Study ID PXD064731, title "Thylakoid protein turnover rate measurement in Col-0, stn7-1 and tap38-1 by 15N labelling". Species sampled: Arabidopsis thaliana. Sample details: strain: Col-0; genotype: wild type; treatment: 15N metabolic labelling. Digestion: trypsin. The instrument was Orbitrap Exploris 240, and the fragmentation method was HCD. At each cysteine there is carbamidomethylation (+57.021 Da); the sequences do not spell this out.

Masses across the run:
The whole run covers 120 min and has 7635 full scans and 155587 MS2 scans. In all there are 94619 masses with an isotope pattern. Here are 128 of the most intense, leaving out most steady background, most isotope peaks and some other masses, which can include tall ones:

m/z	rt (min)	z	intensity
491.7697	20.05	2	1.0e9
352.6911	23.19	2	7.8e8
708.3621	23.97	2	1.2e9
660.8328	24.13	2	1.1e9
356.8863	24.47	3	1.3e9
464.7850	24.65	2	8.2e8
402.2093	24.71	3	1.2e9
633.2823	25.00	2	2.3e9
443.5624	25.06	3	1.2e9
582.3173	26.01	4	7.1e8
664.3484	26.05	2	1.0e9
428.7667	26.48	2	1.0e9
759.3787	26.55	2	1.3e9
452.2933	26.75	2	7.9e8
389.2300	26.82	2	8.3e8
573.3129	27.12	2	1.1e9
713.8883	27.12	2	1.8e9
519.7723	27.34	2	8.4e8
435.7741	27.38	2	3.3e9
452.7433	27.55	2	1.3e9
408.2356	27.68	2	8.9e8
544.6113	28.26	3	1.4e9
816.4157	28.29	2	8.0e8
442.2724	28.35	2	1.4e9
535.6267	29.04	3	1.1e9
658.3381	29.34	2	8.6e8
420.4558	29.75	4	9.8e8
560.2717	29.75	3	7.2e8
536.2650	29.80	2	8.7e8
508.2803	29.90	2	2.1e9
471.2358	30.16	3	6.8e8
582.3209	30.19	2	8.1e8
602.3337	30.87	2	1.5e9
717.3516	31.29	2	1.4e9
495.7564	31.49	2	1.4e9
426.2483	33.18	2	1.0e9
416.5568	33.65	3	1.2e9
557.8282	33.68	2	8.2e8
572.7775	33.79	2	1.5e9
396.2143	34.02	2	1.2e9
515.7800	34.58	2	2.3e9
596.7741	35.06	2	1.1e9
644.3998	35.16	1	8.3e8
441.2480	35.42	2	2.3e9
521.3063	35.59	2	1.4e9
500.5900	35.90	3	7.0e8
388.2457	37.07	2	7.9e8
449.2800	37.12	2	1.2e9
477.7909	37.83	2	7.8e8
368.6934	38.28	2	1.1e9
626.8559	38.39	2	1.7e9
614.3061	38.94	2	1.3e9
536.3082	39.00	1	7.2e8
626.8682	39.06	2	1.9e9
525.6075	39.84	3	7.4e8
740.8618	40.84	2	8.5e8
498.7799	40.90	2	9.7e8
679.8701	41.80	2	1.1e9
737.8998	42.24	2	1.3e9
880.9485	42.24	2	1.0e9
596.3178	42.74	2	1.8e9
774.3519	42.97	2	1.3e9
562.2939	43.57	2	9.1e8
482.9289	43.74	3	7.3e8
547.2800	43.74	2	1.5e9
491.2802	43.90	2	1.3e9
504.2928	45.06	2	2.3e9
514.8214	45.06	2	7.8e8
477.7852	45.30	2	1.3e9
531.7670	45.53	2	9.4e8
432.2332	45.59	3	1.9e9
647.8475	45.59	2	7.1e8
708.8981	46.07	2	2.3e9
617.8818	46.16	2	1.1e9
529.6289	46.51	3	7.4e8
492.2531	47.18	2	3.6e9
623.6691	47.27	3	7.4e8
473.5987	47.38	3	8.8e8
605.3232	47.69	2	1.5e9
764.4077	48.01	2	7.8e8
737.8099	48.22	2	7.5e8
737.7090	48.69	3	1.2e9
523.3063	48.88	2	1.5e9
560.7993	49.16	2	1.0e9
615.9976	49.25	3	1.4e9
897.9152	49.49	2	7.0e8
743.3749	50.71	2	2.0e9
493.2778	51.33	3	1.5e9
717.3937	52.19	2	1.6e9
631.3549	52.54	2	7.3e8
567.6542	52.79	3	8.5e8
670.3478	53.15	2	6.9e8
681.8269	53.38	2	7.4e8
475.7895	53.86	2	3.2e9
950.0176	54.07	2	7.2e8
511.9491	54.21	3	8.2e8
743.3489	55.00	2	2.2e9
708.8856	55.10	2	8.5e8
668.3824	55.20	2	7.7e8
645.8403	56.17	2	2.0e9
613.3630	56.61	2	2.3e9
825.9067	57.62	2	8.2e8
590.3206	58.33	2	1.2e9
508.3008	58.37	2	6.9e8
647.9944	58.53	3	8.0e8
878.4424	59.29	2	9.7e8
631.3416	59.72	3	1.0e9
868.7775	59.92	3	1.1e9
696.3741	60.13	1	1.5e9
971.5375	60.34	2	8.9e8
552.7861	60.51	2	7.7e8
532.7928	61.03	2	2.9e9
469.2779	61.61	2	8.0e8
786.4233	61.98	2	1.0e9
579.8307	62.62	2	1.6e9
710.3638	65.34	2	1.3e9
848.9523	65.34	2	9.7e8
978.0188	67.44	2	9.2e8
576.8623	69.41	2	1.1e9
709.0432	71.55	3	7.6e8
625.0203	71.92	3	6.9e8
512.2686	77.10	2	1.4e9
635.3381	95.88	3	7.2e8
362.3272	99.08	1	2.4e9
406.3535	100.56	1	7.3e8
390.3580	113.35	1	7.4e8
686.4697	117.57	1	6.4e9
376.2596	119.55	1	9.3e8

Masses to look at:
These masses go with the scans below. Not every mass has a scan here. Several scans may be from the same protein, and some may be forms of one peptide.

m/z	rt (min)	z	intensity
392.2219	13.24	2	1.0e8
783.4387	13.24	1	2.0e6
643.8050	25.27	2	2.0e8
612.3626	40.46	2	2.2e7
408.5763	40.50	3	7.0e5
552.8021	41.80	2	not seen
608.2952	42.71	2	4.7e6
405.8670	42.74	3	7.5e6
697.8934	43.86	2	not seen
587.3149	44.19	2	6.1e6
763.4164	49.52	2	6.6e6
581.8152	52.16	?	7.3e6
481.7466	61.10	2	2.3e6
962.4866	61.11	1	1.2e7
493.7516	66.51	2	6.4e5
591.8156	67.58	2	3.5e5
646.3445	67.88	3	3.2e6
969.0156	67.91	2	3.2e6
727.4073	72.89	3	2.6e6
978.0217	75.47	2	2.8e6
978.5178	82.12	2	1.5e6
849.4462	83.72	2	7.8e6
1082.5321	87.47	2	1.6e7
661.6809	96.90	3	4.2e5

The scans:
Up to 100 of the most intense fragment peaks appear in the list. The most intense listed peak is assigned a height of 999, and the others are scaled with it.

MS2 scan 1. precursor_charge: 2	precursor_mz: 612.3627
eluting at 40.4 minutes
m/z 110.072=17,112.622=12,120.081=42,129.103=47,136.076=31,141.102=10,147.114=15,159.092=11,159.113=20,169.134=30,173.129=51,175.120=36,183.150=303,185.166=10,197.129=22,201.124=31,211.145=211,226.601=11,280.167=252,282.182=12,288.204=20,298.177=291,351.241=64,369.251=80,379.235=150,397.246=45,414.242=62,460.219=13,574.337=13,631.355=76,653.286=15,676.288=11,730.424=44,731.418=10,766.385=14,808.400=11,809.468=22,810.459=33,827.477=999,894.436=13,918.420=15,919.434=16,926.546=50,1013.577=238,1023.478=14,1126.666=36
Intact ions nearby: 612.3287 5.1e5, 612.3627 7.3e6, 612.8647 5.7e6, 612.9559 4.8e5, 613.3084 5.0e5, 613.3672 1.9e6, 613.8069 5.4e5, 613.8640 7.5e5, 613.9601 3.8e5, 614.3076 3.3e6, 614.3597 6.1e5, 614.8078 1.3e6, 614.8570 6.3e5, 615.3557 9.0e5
Fragment matches:
175.120  y1 +R
574.337  y6
631.355  y7 +G
730.424  y8 +V
827.477  y9 +P
414.242  y9²⁺
926.546  y10 +V
1013.577  y11 +S
1126.666  y12 +L
211.145  b2 +PL
298.177  b3 +S
397.246  b4 +V
809.468  y9-H2O
280.167  b3-H2O
379.235  b4-H2O
183.150  a2
369.251  a4
169.134  internal VP-CO
173.129  internal LS-CO
197.129  internal VP
201.124  internal LS
Top hit: PLSVPVGGATLGR
Match probability: 99%
Source protein: ATP synthase subunit beta, chloroplastic (atpB, P19366)

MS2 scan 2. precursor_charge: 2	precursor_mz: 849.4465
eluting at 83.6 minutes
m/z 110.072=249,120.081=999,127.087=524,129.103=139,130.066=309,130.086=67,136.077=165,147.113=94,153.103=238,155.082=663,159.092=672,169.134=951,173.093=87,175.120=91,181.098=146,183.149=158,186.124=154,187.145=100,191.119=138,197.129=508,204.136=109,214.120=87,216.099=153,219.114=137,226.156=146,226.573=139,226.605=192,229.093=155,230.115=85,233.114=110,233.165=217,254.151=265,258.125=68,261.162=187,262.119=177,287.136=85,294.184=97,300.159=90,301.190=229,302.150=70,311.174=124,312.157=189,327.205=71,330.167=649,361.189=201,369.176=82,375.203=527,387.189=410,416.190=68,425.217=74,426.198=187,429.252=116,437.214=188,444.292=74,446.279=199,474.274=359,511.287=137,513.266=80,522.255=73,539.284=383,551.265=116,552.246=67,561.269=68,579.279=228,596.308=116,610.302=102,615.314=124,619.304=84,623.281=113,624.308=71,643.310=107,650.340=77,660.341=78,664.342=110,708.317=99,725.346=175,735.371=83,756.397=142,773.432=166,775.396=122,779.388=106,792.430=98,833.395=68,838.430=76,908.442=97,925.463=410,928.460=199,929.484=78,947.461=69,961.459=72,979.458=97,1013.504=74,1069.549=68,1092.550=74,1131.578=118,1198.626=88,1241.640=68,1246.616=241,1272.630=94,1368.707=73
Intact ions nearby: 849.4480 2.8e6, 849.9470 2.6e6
Fragment matches:
233.114  y2 +VD
330.167  y3 +P
387.189  y4 +G
925.463  y9
261.162  b2 +IF
375.203  b3 +N
474.274  b4 +V
773.432  b7 +LGE
1198.626  b11
1368.707  b13 +LG
312.157  y3-H2O
369.176  y4-H2O
596.308  y6-H2O
908.442  y9-NH3
756.397  b7-NH3
233.165  a2
446.279  a4
254.151  internal GPV
300.159  internal LGE
327.205  internal NVL
361.189  internal FNV
426.198  internal PVDN
539.284  internal PVDNL
120.081  imm F
Top hit: IFNVLGEPVDNLGPVD
Match probability: 99%
Source protein: ATP synthase subunit beta, chloroplastic (atpB, P19366)

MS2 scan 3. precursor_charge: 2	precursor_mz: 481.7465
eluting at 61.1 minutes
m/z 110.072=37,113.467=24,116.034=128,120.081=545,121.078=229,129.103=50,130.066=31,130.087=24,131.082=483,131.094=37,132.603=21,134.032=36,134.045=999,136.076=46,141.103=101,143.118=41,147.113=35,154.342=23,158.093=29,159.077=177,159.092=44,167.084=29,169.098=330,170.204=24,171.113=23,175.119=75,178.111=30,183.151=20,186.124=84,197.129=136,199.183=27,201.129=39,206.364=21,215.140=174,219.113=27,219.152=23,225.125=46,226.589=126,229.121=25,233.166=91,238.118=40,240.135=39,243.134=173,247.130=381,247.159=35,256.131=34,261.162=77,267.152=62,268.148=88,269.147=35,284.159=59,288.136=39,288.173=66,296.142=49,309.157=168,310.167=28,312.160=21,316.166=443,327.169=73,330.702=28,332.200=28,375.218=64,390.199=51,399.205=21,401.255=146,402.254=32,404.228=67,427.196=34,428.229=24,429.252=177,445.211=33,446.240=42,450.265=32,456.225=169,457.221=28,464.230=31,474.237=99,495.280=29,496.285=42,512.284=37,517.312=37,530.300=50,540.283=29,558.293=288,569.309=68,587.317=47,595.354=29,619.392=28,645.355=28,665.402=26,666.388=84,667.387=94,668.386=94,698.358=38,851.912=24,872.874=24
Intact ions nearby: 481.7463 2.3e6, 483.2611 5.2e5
Fragment matches:
134.045  y1 +D
247.130  y2 +L
159.077  b2 +SA
256.131  b3 +P
327.169  b4 +A
474.237  b5 +F
587.317  b6 +I
116.034  y1-H2O
229.121  y2-H2O
238.118  b3-H2O
309.157  b4-H2O
456.225  b5-H2O
569.309  b6-H2O
698.358  b7-H2O
131.082  a2
446.240  a5
141.103  internal AP-CO
169.098  internal AP
215.140  internal IE-CO
219.113  internal AF
225.125  internal IE-H2O
233.166  internal FI-CO
240.135  internal APA
243.134  internal IE
261.162  internal FI
316.166  internal PAF
332.200  internal AFI
429.252  internal PAFI
558.293  internal PAFIE
120.081  imm F
Top hit: SAPAFIELD
Match probability: 99%
Source protein: ATP synthase subunit beta, chloroplastic (atpB, P19366)

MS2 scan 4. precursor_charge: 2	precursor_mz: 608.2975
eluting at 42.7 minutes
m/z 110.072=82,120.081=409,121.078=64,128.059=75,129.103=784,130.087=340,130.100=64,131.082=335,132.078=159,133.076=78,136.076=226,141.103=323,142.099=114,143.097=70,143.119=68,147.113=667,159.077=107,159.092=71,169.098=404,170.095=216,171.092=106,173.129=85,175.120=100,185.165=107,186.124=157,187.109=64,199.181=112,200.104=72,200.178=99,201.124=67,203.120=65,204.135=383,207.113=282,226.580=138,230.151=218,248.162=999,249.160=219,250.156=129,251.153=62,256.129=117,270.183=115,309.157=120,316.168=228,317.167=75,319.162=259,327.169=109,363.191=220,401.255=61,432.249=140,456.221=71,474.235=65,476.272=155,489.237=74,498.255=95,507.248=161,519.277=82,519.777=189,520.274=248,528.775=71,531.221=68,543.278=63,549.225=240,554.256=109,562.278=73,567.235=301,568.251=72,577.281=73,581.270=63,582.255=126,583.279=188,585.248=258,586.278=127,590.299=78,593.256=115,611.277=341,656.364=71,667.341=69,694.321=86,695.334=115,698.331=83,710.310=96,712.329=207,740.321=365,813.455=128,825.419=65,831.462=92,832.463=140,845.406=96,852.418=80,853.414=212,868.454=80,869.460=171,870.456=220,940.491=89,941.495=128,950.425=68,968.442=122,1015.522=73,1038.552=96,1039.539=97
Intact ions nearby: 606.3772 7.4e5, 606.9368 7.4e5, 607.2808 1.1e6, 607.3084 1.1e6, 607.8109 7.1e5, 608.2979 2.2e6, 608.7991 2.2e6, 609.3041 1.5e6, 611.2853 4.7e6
Compared with scan 3, this peptide measures about 253.10 Da heavier. Shared peaks include scan 3's b2, b3, b4 and b5.
Fragment matches:
147.113  y1 +K
248.162  y2 +T
363.191  y3 +D
476.272  y4 +L
159.077  b2 +SA
256.129  b3 +P
327.169  b4 +A
474.235  b5 +F
740.321  b7 +IE[Cation:Al]
853.414  b8 +L
968.442  b9 +D
129.103  y1-H2O
130.087  y1-NH3
230.151  y2-H2O
309.157  b4-H2O
456.221  b5-H2O
950.425  b9-H2O
131.082  a2
712.329  a7
316.168  internal PAF
582.255  internal PAFIE[Cation:Al]
695.334  internal PAFIE[Cation:Al]L
120.081  imm F
Top hit: SAPAFIELDTK + an aluminium ion in place of three protons (+23.958 Da) (site open)
Match probability: 90%
Source protein: ATP synthase subunit beta, chloroplastic (atpB, P19366)

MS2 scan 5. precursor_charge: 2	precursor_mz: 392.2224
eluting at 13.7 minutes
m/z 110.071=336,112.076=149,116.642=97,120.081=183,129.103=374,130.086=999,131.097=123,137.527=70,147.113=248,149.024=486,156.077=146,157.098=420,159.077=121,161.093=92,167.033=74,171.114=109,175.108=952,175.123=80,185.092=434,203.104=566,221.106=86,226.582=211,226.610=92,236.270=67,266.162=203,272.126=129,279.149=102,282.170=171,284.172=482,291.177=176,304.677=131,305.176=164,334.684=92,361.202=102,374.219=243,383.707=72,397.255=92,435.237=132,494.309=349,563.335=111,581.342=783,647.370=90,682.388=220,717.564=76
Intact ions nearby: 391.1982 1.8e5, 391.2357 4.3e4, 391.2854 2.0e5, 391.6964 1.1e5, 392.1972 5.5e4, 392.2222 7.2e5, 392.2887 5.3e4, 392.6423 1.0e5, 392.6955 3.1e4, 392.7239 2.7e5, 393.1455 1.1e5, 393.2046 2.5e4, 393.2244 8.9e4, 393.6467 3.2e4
Fragment matches:
147.113  y1 +K
284.172  y2 +H
397.255  y3 +I
494.309  y4 +P
581.342  y5 +S
291.177  y5²⁺
682.388  y6 +T
203.104  b2 +TT
129.103  y1-H2O
130.086  y1-NH3
266.162  y2-H2O
563.335  y5-H2O
282.170  y5-H2O²⁺
185.092  b2-H2O
272.126  b3-H2O
175.108  a2
383.707  precursor-NH3²⁺
435.237  internal SPIH
110.071  imm H
Top hit: TTSPIHK
Match probability: 99%
Source protein: ATP synthase subunit beta, chloroplastic (atpB, P19366)

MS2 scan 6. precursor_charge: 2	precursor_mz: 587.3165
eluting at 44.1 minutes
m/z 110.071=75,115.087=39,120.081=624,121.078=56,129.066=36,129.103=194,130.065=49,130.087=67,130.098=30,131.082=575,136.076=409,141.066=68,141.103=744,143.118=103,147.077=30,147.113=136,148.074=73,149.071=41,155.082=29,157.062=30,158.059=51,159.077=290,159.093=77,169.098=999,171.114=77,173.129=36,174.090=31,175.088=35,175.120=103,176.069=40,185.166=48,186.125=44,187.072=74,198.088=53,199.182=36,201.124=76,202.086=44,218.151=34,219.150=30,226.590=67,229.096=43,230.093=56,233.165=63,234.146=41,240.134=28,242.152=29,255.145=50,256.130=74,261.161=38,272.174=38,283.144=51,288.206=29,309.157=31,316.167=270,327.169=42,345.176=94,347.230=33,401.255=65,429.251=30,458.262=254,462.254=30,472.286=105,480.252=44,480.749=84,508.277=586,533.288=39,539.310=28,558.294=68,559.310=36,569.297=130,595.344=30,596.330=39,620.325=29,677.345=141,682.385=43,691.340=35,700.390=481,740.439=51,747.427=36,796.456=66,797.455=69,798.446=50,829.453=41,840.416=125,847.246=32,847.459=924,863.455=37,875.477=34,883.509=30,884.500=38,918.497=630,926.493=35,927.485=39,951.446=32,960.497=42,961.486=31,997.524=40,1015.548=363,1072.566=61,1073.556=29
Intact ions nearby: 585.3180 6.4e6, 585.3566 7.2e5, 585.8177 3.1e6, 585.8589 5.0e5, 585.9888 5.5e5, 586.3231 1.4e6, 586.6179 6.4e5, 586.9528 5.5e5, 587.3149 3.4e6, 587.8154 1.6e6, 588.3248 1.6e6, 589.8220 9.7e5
Relative to scan 4, this peptide measures about 41.96 Da lighter. The peaks in common include that scan's b2, b3, b4 and y1.
Fragment matches:
147.113  y1 +K
345.176  y3 +D[Dehydrated]T
458.262  y4 +L
700.390  y6 +IE
847.459  y7 +F
918.497  y8 +A
1015.548  y9 +P
508.277  y9²⁺
159.077  b2 +SA
256.130  b3 +P
327.169  b4 +A
829.453  b8
129.103  y1-H2O
130.087  y1-NH3
569.297  y5-H2O
682.385  y6-H2O
141.066  b2-H2O
309.157  b4-H2O
131.082  a2
141.103  internal AP-CO
169.098  internal AP
233.165  internal FI-CO
240.134  internal APA
261.161  internal FI
316.167  internal PAF
429.251  internal PAFI
558.294  internal PAFIE
120.081  imm F
Top hit: SAPAFIELD[Dehydrated]TK
Match probability: 65%
Lower-ranked matches: SAPAFIELDT[Dehydrated]K [25%]
The site of the modification is ambiguous.
Source protein: ATP synthase subunit beta, chloroplastic (atpB, P19366)

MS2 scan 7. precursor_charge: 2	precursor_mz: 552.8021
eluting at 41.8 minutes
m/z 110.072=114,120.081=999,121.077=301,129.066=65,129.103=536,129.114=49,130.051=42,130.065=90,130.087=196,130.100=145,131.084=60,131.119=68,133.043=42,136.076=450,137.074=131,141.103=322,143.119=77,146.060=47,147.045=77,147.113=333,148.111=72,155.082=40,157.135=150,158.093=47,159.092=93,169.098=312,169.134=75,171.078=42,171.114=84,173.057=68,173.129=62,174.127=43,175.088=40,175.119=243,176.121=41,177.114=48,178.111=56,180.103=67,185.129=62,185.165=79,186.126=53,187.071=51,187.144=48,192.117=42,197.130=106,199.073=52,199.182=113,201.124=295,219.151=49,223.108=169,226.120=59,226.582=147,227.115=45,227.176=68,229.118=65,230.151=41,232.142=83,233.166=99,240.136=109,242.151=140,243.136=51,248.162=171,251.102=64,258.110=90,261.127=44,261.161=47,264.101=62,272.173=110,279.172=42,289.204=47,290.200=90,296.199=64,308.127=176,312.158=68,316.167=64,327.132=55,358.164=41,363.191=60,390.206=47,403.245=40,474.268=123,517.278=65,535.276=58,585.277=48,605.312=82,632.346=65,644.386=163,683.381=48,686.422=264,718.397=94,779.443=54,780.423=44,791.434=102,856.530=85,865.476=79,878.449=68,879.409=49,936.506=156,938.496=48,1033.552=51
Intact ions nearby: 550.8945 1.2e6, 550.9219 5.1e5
Against scan 4, the neutral mass is about 110.99 Da lighter. Recurring here: scan 4's y1, y2 and y3.
Fragment matches:
147.113  y1 +K
248.162  y2 +T
363.191  y3 +D
605.312  y5 +EL
718.397  y6 +I
865.476  y7 +F
936.506  y8 +A
1033.552  y9 +P
517.278  y9²⁺
169.098  b2 +AP
240.136  b3 +A
129.103  y1-H2O
130.087  y1-NH3
230.151  y2-H2O
141.103  a2
316.167  internal PAF
358.164  internal ELD
390.206  internal FIE
120.081  imm F
Top hit: APAFIELDTK
Match probability: 99%
Source protein: ATP synthase subunit beta, chloroplastic (atpB, P19366)

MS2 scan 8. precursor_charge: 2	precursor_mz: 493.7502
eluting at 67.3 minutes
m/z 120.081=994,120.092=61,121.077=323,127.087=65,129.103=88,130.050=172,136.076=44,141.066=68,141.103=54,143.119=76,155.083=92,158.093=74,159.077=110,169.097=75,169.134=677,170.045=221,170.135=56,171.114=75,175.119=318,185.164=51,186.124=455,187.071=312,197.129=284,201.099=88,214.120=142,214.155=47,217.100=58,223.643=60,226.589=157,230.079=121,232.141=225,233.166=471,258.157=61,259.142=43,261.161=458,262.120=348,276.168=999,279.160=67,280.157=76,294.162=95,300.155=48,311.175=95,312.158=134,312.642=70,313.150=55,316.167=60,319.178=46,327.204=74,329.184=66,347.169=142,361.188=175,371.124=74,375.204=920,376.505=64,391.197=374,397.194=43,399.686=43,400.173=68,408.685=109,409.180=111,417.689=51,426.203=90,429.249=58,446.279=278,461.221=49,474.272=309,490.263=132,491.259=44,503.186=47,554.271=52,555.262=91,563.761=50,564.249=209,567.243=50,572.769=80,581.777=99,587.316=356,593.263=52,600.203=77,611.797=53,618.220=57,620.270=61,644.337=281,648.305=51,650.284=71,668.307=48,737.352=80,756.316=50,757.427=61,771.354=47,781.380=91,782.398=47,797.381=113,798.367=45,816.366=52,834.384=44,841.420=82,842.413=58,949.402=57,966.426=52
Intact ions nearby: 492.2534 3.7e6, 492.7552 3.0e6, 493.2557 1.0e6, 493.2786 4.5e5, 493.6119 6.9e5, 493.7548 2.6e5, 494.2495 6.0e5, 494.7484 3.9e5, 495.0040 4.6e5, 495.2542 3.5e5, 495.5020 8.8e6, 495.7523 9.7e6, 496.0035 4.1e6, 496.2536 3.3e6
Fragment matches:
175.119  y1 +R
276.168  y2 +T
391.197  y3 +D
490.263  y4 +V
587.316  y5 +P
294.162  y5²⁺
644.337  y6 +G
757.427  y7 +L
230.079  b2 +DN
158.093  y1-NH3
258.157  y2-H2O
259.142  y2-NH3
Top hit: DNLGPVDTR
Match probability: 99%
Source protein: ATP synthase subunit beta, chloroplastic (atpB, P19366)

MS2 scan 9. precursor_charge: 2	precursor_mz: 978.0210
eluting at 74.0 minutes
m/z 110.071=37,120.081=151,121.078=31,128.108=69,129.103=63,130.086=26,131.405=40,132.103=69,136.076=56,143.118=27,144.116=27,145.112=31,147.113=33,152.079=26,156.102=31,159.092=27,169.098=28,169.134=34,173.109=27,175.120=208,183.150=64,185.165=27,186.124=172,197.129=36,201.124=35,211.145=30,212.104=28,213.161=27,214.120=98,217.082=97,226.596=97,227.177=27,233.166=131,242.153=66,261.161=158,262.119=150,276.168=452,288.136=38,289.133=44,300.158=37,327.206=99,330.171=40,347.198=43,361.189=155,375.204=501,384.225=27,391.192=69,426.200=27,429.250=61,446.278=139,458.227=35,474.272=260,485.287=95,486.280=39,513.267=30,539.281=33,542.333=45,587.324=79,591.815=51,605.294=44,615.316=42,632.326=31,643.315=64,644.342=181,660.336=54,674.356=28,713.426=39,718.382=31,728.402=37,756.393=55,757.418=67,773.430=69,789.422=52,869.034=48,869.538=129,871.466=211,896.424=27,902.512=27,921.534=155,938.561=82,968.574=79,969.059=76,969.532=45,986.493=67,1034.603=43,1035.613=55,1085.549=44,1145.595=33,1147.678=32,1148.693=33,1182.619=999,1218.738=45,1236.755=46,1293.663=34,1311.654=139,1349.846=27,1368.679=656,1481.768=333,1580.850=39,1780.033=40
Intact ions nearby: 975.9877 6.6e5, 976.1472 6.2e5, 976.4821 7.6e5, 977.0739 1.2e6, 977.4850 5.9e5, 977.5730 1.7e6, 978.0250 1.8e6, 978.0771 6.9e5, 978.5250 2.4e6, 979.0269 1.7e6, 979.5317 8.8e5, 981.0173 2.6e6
Against scan 2, this peptide measures about 257.15 Da heavier. Recurring here: scan 2's b2, b3, b4 and b7. Moved by the same mass: that scan's y3 to 587.324 (y5 here), y4 to 644.342 (y6 here), y9 to 1182.619 (y11 here).
Fragment matches:
175.120  y1 +R
276.168  y2 +T
391.192  y3 +D
587.324  y5 +PV
644.342  y6 +G
757.418  y7 +L
871.466  y8 +N
986.493  y9 +D
1085.549  y10 +V
1182.619  y11 +P
591.815  y11²⁺
1311.654  y12 +E
1368.679  y13 +G
1481.768  y14 +L
1580.850  y15 +V
261.161  b2 +IF
375.204  b3 +N
474.272  b4 +V
773.430  b7 +LGE
969.532  b9 +PV
756.393  b7-NH3
1293.663  b12-H2O
233.166  a2
446.278  a4
169.134  internal PV-CO
185.165  internal VL-CO
186.124  internal NV-CO
197.129  internal PV
213.161  internal VL
214.120  internal NV
217.082  internal DT
262.119  internal FN
300.158  internal LGE
327.206  internal NVL
361.189  internal FNV
384.225  internal NVLG
426.200  internal PVDN
539.281  internal PVDNL
120.081  imm F
Top hit: IFNVLGEPVDNLGPVDTR
Match probability: 99%
Source protein: ATP synthase subunit beta, chloroplastic (atpB, P19366)

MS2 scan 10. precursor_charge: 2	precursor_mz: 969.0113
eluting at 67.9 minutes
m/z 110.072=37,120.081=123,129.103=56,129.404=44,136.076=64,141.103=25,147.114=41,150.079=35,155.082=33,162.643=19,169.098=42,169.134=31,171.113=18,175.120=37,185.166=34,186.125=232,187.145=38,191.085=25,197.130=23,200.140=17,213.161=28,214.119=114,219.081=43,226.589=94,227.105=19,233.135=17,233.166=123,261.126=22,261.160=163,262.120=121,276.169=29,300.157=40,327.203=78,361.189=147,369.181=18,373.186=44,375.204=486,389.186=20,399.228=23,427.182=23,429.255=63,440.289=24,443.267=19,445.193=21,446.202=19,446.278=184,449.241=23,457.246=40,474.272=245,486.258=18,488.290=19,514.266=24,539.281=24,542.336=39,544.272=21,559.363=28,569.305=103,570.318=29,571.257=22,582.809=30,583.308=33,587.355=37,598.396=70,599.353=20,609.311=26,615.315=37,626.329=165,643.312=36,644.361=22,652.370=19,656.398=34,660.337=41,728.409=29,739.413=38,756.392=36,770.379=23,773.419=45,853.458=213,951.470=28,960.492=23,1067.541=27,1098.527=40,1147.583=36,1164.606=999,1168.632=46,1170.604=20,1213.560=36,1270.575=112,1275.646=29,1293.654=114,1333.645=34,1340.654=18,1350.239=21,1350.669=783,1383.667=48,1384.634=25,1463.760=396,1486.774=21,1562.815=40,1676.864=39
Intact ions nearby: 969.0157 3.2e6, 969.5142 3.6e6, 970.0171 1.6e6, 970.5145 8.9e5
Against scan 9, the neutral mass is about 18.02 Da lighter. Shared peaks include that scan's b2, b3, b4, b7, y1 and y2. Moved by the same mass: that scan's y5 to 569.305, y6 to 626.329, y7 to 739.413, y8 to 853.458, y10 to 1067.541.
Fragment matches:
175.120  y1 +R
276.169  y2 +T
373.186  y3 +D[Dehydrated]
569.305  y5 +PV
626.329  y6 +G
739.413  y7 +L
853.458  y8 +N
1067.541  y10 +VD
1164.606  y11 +P
582.809  y11²⁺
1293.654  y12 +E
1350.669  y13 +G
1463.760  y14 +L
1562.815  y15 +V
1676.864  y16 +N
261.160  b2 +IF
375.204  b3 +N
474.272  b4 +V
587.355  b5 +L
773.419  b7 +GE
609.311  y6-NH3
951.470  y9-NH3
1147.583  y11-NH3
1275.646  y12-H2O
1333.645  y13-NH3
457.246  b4-NH3
756.392  b7-NH3
233.166  a2
446.278  a4
559.363  a5
960.492  precursor-NH3²⁺
155.082  internal GP
169.134  internal PV-CO
171.113  internal LG
185.166  internal VL-CO
186.125  internal NV-CO
197.130  internal PV
213.161  internal VL
214.119  internal NV
227.105  internal EP
262.120  internal FN
300.157  internal LGE
327.203  internal NVL
361.189  internal FNV
399.228  internal VLGE
539.281  internal PVDNL
120.081  imm F
583.308  y11²⁺ 13C
Top hit: IFNVLGEPVDNLGPVD[Dehydrated]TR
Match probability: 85%
Source protein: ATP synthase subunit beta, chloroplastic (atpB, P19366)

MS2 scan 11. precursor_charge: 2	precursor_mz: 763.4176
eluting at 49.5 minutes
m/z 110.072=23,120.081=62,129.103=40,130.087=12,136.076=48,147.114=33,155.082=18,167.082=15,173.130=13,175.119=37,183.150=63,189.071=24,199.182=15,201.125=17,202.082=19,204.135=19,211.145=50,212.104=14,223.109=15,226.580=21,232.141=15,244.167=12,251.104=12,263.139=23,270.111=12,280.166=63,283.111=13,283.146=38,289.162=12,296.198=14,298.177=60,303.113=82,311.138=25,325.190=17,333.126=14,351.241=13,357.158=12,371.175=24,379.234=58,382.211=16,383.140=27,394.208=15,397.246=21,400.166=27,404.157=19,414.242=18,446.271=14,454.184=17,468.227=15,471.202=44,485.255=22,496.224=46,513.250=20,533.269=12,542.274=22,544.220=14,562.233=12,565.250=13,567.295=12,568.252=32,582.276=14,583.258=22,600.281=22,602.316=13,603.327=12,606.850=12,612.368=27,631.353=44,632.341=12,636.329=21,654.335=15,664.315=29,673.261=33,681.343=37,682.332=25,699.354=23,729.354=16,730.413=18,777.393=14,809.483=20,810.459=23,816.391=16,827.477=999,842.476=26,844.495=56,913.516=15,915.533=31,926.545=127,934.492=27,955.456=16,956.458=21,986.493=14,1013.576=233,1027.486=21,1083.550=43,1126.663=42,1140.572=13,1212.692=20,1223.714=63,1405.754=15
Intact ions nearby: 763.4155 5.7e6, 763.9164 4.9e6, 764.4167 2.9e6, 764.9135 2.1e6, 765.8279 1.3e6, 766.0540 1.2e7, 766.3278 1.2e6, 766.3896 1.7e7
Compared with scan 1, this peptide measures about 302.11 Da heavier. The peaks in common include that scan's y1, y7, y9, y9²⁺, y10, y11 and y12. Moved by the same mass: scan 1's b2 to 513.250 (b5 here), b3 to 600.281 (b6 here), b4 to 699.354 (b7 here).
Fragment matches:
175.119  y1 +R
232.141  y2 +G
446.271  y4 +TL
631.353  y7 +GGA
827.477  y9 +PV
414.242  y9²⁺
926.545  y10 +V
1013.576  y11 +S
1126.663  y12 +L
1223.714  y13 +P
189.071  b2 +MG
303.113  b3 +N
400.166  b4 +P
513.250  b5 +L
600.281  b6 +S
699.354  b7 +V
383.140  b4-NH3
496.224  b5-NH3
582.276  b6-H2O
583.258  b6-NH3
681.343  b7-H2O
682.332  b7-NH3
934.492  b10-H2O
485.255  a5
173.130  internal LS-CO
183.150  internal PL-CO
201.125  internal LS
211.145  internal PL
212.104  internal NP
280.166  internal PLS-H2O
296.198  internal VPV
298.177  internal PLS
325.190  internal NPL
382.211  internal GNPL
397.246  internal PLSV
Top hit: MGNPLSVPVGGATLGR
Match probability: 99%
Source protein: ATP synthase subunit beta, chloroplastic (atpB, P19366)

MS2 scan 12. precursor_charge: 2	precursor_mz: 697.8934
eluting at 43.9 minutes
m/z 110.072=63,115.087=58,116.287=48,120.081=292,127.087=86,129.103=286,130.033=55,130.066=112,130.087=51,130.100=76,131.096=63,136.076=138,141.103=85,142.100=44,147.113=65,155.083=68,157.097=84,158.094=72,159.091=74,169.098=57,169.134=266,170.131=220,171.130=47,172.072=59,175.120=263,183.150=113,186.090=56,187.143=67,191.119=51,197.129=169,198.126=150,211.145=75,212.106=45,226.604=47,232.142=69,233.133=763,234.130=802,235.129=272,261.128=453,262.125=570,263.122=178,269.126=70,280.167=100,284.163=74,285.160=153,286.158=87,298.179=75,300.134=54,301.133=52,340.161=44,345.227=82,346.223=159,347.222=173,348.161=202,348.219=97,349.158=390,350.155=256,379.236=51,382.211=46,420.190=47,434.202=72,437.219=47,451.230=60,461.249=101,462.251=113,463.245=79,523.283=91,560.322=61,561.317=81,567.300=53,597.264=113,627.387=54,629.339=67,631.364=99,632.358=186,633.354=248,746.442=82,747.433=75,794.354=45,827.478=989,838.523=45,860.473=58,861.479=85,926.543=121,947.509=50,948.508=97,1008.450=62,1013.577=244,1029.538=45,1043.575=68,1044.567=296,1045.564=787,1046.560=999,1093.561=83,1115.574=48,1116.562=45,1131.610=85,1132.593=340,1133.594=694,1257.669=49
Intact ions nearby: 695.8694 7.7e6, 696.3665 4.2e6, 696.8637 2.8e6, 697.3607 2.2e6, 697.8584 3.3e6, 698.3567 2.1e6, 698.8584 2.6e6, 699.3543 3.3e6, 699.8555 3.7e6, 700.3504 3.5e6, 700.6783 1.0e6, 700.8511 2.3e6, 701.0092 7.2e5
Against scan 11, this peptide measures about 131.05 Da lighter. Recurring here: that scan's y1, y2, y9, y10 and y11. Moved by the same mass: that scan's b4 to 269.126 (b3 here), b5 to 382.211 (b4 here).
Fragment matches:
175.120  y1 +R
232.142  y2 +G
345.227  y3 +L
827.478  y9
926.543  y10 +V
1013.577  y11 +S
172.072  b2 +GN
269.126  b3 +P
382.211  b4 +L
158.094  y1-NH3
451.230  b5-H2O
860.473  b10-H2O
Top hit: GNPLSVPVGGATLGR
Match probability: 90%
Source protein: ATP synthase subunit beta, chloroplastic (atpB, P19366)

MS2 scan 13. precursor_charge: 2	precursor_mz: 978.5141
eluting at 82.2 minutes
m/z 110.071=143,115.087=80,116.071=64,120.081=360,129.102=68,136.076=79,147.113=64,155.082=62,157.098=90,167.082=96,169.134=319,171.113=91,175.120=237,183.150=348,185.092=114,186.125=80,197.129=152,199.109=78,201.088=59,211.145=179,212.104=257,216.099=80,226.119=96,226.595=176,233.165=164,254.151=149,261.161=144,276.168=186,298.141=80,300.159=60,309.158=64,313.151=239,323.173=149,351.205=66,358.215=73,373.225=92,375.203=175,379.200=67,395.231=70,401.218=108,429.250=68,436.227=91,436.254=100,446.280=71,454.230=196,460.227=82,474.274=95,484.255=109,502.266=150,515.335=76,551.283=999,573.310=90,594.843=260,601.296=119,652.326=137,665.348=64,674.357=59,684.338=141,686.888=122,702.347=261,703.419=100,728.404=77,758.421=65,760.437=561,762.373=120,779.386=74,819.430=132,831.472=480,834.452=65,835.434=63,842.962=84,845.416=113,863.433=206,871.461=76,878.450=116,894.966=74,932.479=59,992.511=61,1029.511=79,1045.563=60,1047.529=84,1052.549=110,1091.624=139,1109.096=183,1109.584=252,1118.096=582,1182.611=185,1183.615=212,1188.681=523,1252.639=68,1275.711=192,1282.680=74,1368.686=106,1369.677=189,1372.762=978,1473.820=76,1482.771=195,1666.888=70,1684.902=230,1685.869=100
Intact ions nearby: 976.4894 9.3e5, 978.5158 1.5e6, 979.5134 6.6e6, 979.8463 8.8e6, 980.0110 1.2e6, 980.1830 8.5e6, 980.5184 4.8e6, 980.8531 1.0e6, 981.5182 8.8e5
Fragment matches: none made
Top hit: not identified

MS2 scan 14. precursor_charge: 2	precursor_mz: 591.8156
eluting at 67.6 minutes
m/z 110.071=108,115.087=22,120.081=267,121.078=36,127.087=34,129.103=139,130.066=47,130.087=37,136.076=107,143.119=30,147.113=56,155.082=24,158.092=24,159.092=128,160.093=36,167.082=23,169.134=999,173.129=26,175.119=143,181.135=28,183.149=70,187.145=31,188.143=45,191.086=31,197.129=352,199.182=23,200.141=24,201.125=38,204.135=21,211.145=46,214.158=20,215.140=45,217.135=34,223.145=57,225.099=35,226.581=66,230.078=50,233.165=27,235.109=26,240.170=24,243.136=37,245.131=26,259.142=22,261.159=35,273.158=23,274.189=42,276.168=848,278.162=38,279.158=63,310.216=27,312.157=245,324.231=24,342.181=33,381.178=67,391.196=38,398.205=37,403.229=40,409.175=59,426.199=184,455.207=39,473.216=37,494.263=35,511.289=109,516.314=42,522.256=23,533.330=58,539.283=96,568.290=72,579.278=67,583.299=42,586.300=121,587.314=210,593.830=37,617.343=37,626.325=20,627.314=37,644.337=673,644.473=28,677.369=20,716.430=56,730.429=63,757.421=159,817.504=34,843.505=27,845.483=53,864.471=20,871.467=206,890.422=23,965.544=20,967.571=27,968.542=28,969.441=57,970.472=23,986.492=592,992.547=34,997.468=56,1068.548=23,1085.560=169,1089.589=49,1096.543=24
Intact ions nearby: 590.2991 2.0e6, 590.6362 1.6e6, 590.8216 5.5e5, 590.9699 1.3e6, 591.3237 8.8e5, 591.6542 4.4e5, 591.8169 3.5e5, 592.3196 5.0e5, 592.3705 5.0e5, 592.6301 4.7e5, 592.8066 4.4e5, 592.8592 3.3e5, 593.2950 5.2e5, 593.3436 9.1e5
Compared with scan 8, this peptide measures about 196.13 Da heavier. The peaks in common include scan 8's y1, y2, y3, y5, y6 and y7. Moved by the same mass: scan 8's b2 to 426.199 (b4 here).
Fragment matches:
175.119  y1 +R
276.168  y2 +T
391.196  y3 +D
587.314  y5 +PV
644.337  y6 +G
757.421  y7 +L
871.467  y8 +N
986.492  y9 +D
1085.560  y10 +V
197.129  b2 +PV
312.157  b3 +D
426.199  b4 +N
539.283  b5 +L
158.092  y1-NH3
259.142  y2-NH3
626.325  y6-H2O
627.314  y6-NH3
409.175  b4-NH3
522.256  b5-NH3
579.278  b6-NH3
890.422  b9-NH3
169.134  a2
398.205  a4
511.289  a5
583.299  precursor-NH3²⁺
127.087  internal GP-CO
155.082  internal GP
230.078  internal DN
Top hit: PVDNLGPVDTR
Match probability: 99%
Source protein: ATP synthase subunit beta, chloroplastic (atpB, P19366)

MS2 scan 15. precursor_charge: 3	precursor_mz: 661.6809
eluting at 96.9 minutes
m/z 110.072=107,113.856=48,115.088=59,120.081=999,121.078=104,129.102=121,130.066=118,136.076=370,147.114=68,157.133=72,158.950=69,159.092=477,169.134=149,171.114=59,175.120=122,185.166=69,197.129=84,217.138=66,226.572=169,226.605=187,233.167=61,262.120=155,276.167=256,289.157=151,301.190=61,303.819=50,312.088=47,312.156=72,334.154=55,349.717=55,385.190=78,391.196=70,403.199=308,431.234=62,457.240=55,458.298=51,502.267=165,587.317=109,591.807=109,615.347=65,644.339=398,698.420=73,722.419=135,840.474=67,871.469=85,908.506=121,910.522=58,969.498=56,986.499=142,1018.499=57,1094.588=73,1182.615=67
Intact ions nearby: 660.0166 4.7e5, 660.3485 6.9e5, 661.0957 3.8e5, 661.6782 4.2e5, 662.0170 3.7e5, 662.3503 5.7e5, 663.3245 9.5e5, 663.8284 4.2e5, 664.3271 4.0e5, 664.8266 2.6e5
Relative to scan 9, the neutral mass is about 27.99 Da heavier. The peaks in common include scan 9's y2, y3, y5, y6, y8, y9, y11 and y11²⁺. Moved by the same mass: scan 9's b2 to 289.157, b3 to 403.199, b4 to 502.267.
Fragment matches:
175.120  y1 +R
276.167  y2 +T
391.196  y3 +D
587.317  y5 +PV
644.339  y6 +G
871.469  y8 +NL
986.499  y9 +D
1182.615  y11 +PV
591.807  y11²⁺
289.157  b2 +[Formyl]-IF
403.199  b3 +N
502.267  b4 +V
615.347  b5 +L
385.190  b3-H2O
169.134  internal PV-CO
171.114  internal LG
197.129  internal PV
262.120  internal FN
312.156  internal PVD
120.081  imm F
Top hit: [Formyl]-IFNVLGEPVDNLGPVDTR
Match probability: 80%
Source protein: ATP synthase subunit beta, chloroplastic (atpB, P19366), if the peptide is right

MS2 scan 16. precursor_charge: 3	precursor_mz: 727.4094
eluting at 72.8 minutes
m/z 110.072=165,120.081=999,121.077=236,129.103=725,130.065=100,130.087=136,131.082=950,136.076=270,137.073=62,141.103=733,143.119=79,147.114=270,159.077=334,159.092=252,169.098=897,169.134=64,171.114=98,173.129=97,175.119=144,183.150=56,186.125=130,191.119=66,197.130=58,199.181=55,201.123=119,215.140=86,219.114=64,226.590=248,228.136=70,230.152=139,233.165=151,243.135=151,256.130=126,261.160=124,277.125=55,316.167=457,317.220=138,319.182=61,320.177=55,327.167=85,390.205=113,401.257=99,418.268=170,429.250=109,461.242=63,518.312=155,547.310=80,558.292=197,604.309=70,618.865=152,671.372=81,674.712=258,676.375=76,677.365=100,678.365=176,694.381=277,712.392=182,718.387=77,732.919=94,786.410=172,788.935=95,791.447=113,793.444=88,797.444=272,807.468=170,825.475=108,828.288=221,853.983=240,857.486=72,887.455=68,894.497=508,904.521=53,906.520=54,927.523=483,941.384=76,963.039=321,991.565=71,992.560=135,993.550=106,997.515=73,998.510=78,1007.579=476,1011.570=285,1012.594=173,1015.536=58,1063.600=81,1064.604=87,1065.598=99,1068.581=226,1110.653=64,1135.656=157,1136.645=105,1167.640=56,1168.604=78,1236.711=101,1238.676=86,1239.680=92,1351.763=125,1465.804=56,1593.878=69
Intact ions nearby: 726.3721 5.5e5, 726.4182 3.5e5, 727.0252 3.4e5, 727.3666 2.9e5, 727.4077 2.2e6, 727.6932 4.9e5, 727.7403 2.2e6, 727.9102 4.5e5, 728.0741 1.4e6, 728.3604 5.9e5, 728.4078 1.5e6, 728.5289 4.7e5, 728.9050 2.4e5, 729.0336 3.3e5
Relative to scan 3, this peptide measures about 1217.73 Da heavier. Shared peaks include scan 3's b2, b3 and b4. Shifted by that mass: that scan's y1 to 1351.763 (y12 here).
Fragment matches:
147.114  y1 +K
317.220  y3 +GI
418.268  y4 +T
547.310  y5 +E
694.381  y6 +F
807.468  y7 +I
894.497  y8 +S
1007.579  y9 +L
1236.711  y11 +TK
618.865  y11²⁺
1351.763  y12 +D
676.375  y12²⁺
732.919  y13²⁺ +L
1593.878  y14 +E
797.444  y14²⁺
853.983  y15²⁺ +I
927.523  y16²⁺ +F
963.039  y17²⁺ +A
1011.570  y18²⁺ +P
674.712  y18³⁺
159.077  b2 +SA
256.130  b3 +P
327.167  b4 +A
129.103  y1-H2O
130.087  y1-NH3
201.123  y4-NH3²⁺
788.935  y14-NH3²⁺
678.365  b13-H2O²⁺
131.082  a2
228.136  a3
141.103  internal AP-CO
143.119  internal GI-CO
169.098  internal AP
171.114  internal GI
191.119  internal AF-CO
215.140  internal IE-CO
219.114  internal AF
230.152  internal TK
233.165  internal FI-CO
243.135  internal IE
261.160  internal FI
316.167  internal PAF
390.205  internal FIE
429.250  internal PAFI
461.242  internal AFIE
558.292  internal PAFIE
120.081  imm F
Top hit: SAPAFIELDTKLSIFETGIK
Match probability: 99%
Source protein: ATP synthase subunit beta, chloroplastic (atpB, P19366)

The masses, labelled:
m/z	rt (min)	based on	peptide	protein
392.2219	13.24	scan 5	TTSPIHK	atpB
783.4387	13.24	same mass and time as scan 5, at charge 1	TTSPIHK	atpB
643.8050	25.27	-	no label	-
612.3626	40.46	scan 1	PLSVPVGGATLGR	atpB
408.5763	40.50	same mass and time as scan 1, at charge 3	PLSVPVGGATLGR	atpB
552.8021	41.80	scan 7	APAFIELDTK	atpB
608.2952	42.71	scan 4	SAPAFIELDTK and an aluminium ion in place of three protons (+23.958 Da), position not fixed by the fragments	atpB
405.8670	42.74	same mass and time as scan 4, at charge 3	SAPAFIELDTK, carrying an aluminium ion in place of three protons (+23.958 Da) at an undetermined site	atpB
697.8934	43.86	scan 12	GNPLSVPVGGATLGR	atpB
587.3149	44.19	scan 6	SAPAFIELD[Dehydrated]TK (site uncertain)	atpB
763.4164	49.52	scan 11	MGNPLSVPVGGATLGR	atpB
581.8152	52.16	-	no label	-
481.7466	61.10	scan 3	SAPAFIELD	atpB
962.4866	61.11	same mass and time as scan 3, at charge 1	SAPAFIELD	atpB
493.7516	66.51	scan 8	DNLGPVDTR	atpB
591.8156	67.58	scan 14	PVDNLGPVDTR	atpB
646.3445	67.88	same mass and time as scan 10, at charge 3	IFNVLGEPVDNLGPVD[Dehydrated]TR	atpB
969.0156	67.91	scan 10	IFNVLGEPVDNLGPVD[Dehydrated]TR	atpB
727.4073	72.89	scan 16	SAPAFIELDTKLSIFETGIK	atpB
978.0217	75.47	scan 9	IFNVLGEPVDNLGPVDTR	atpB
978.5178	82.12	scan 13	no label	-
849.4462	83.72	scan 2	IFNVLGEPVDNLGPVD	atpB
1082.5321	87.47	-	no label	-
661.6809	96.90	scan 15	[Formyl]-IFNVLGEPVDNLGPVDTR (uncertain)	atpB, if the peptide is right

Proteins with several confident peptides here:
- Scans 1, 2, 3, 4, 5, 6, 7, 8, 9, 10, 11, 12, 14 and 16: 12 peptides of ATP synthase subunit beta, chloroplastic (atpB, P19366). These scans cover residues 94-154 of its 498 residues. Scan 15 may belong here too.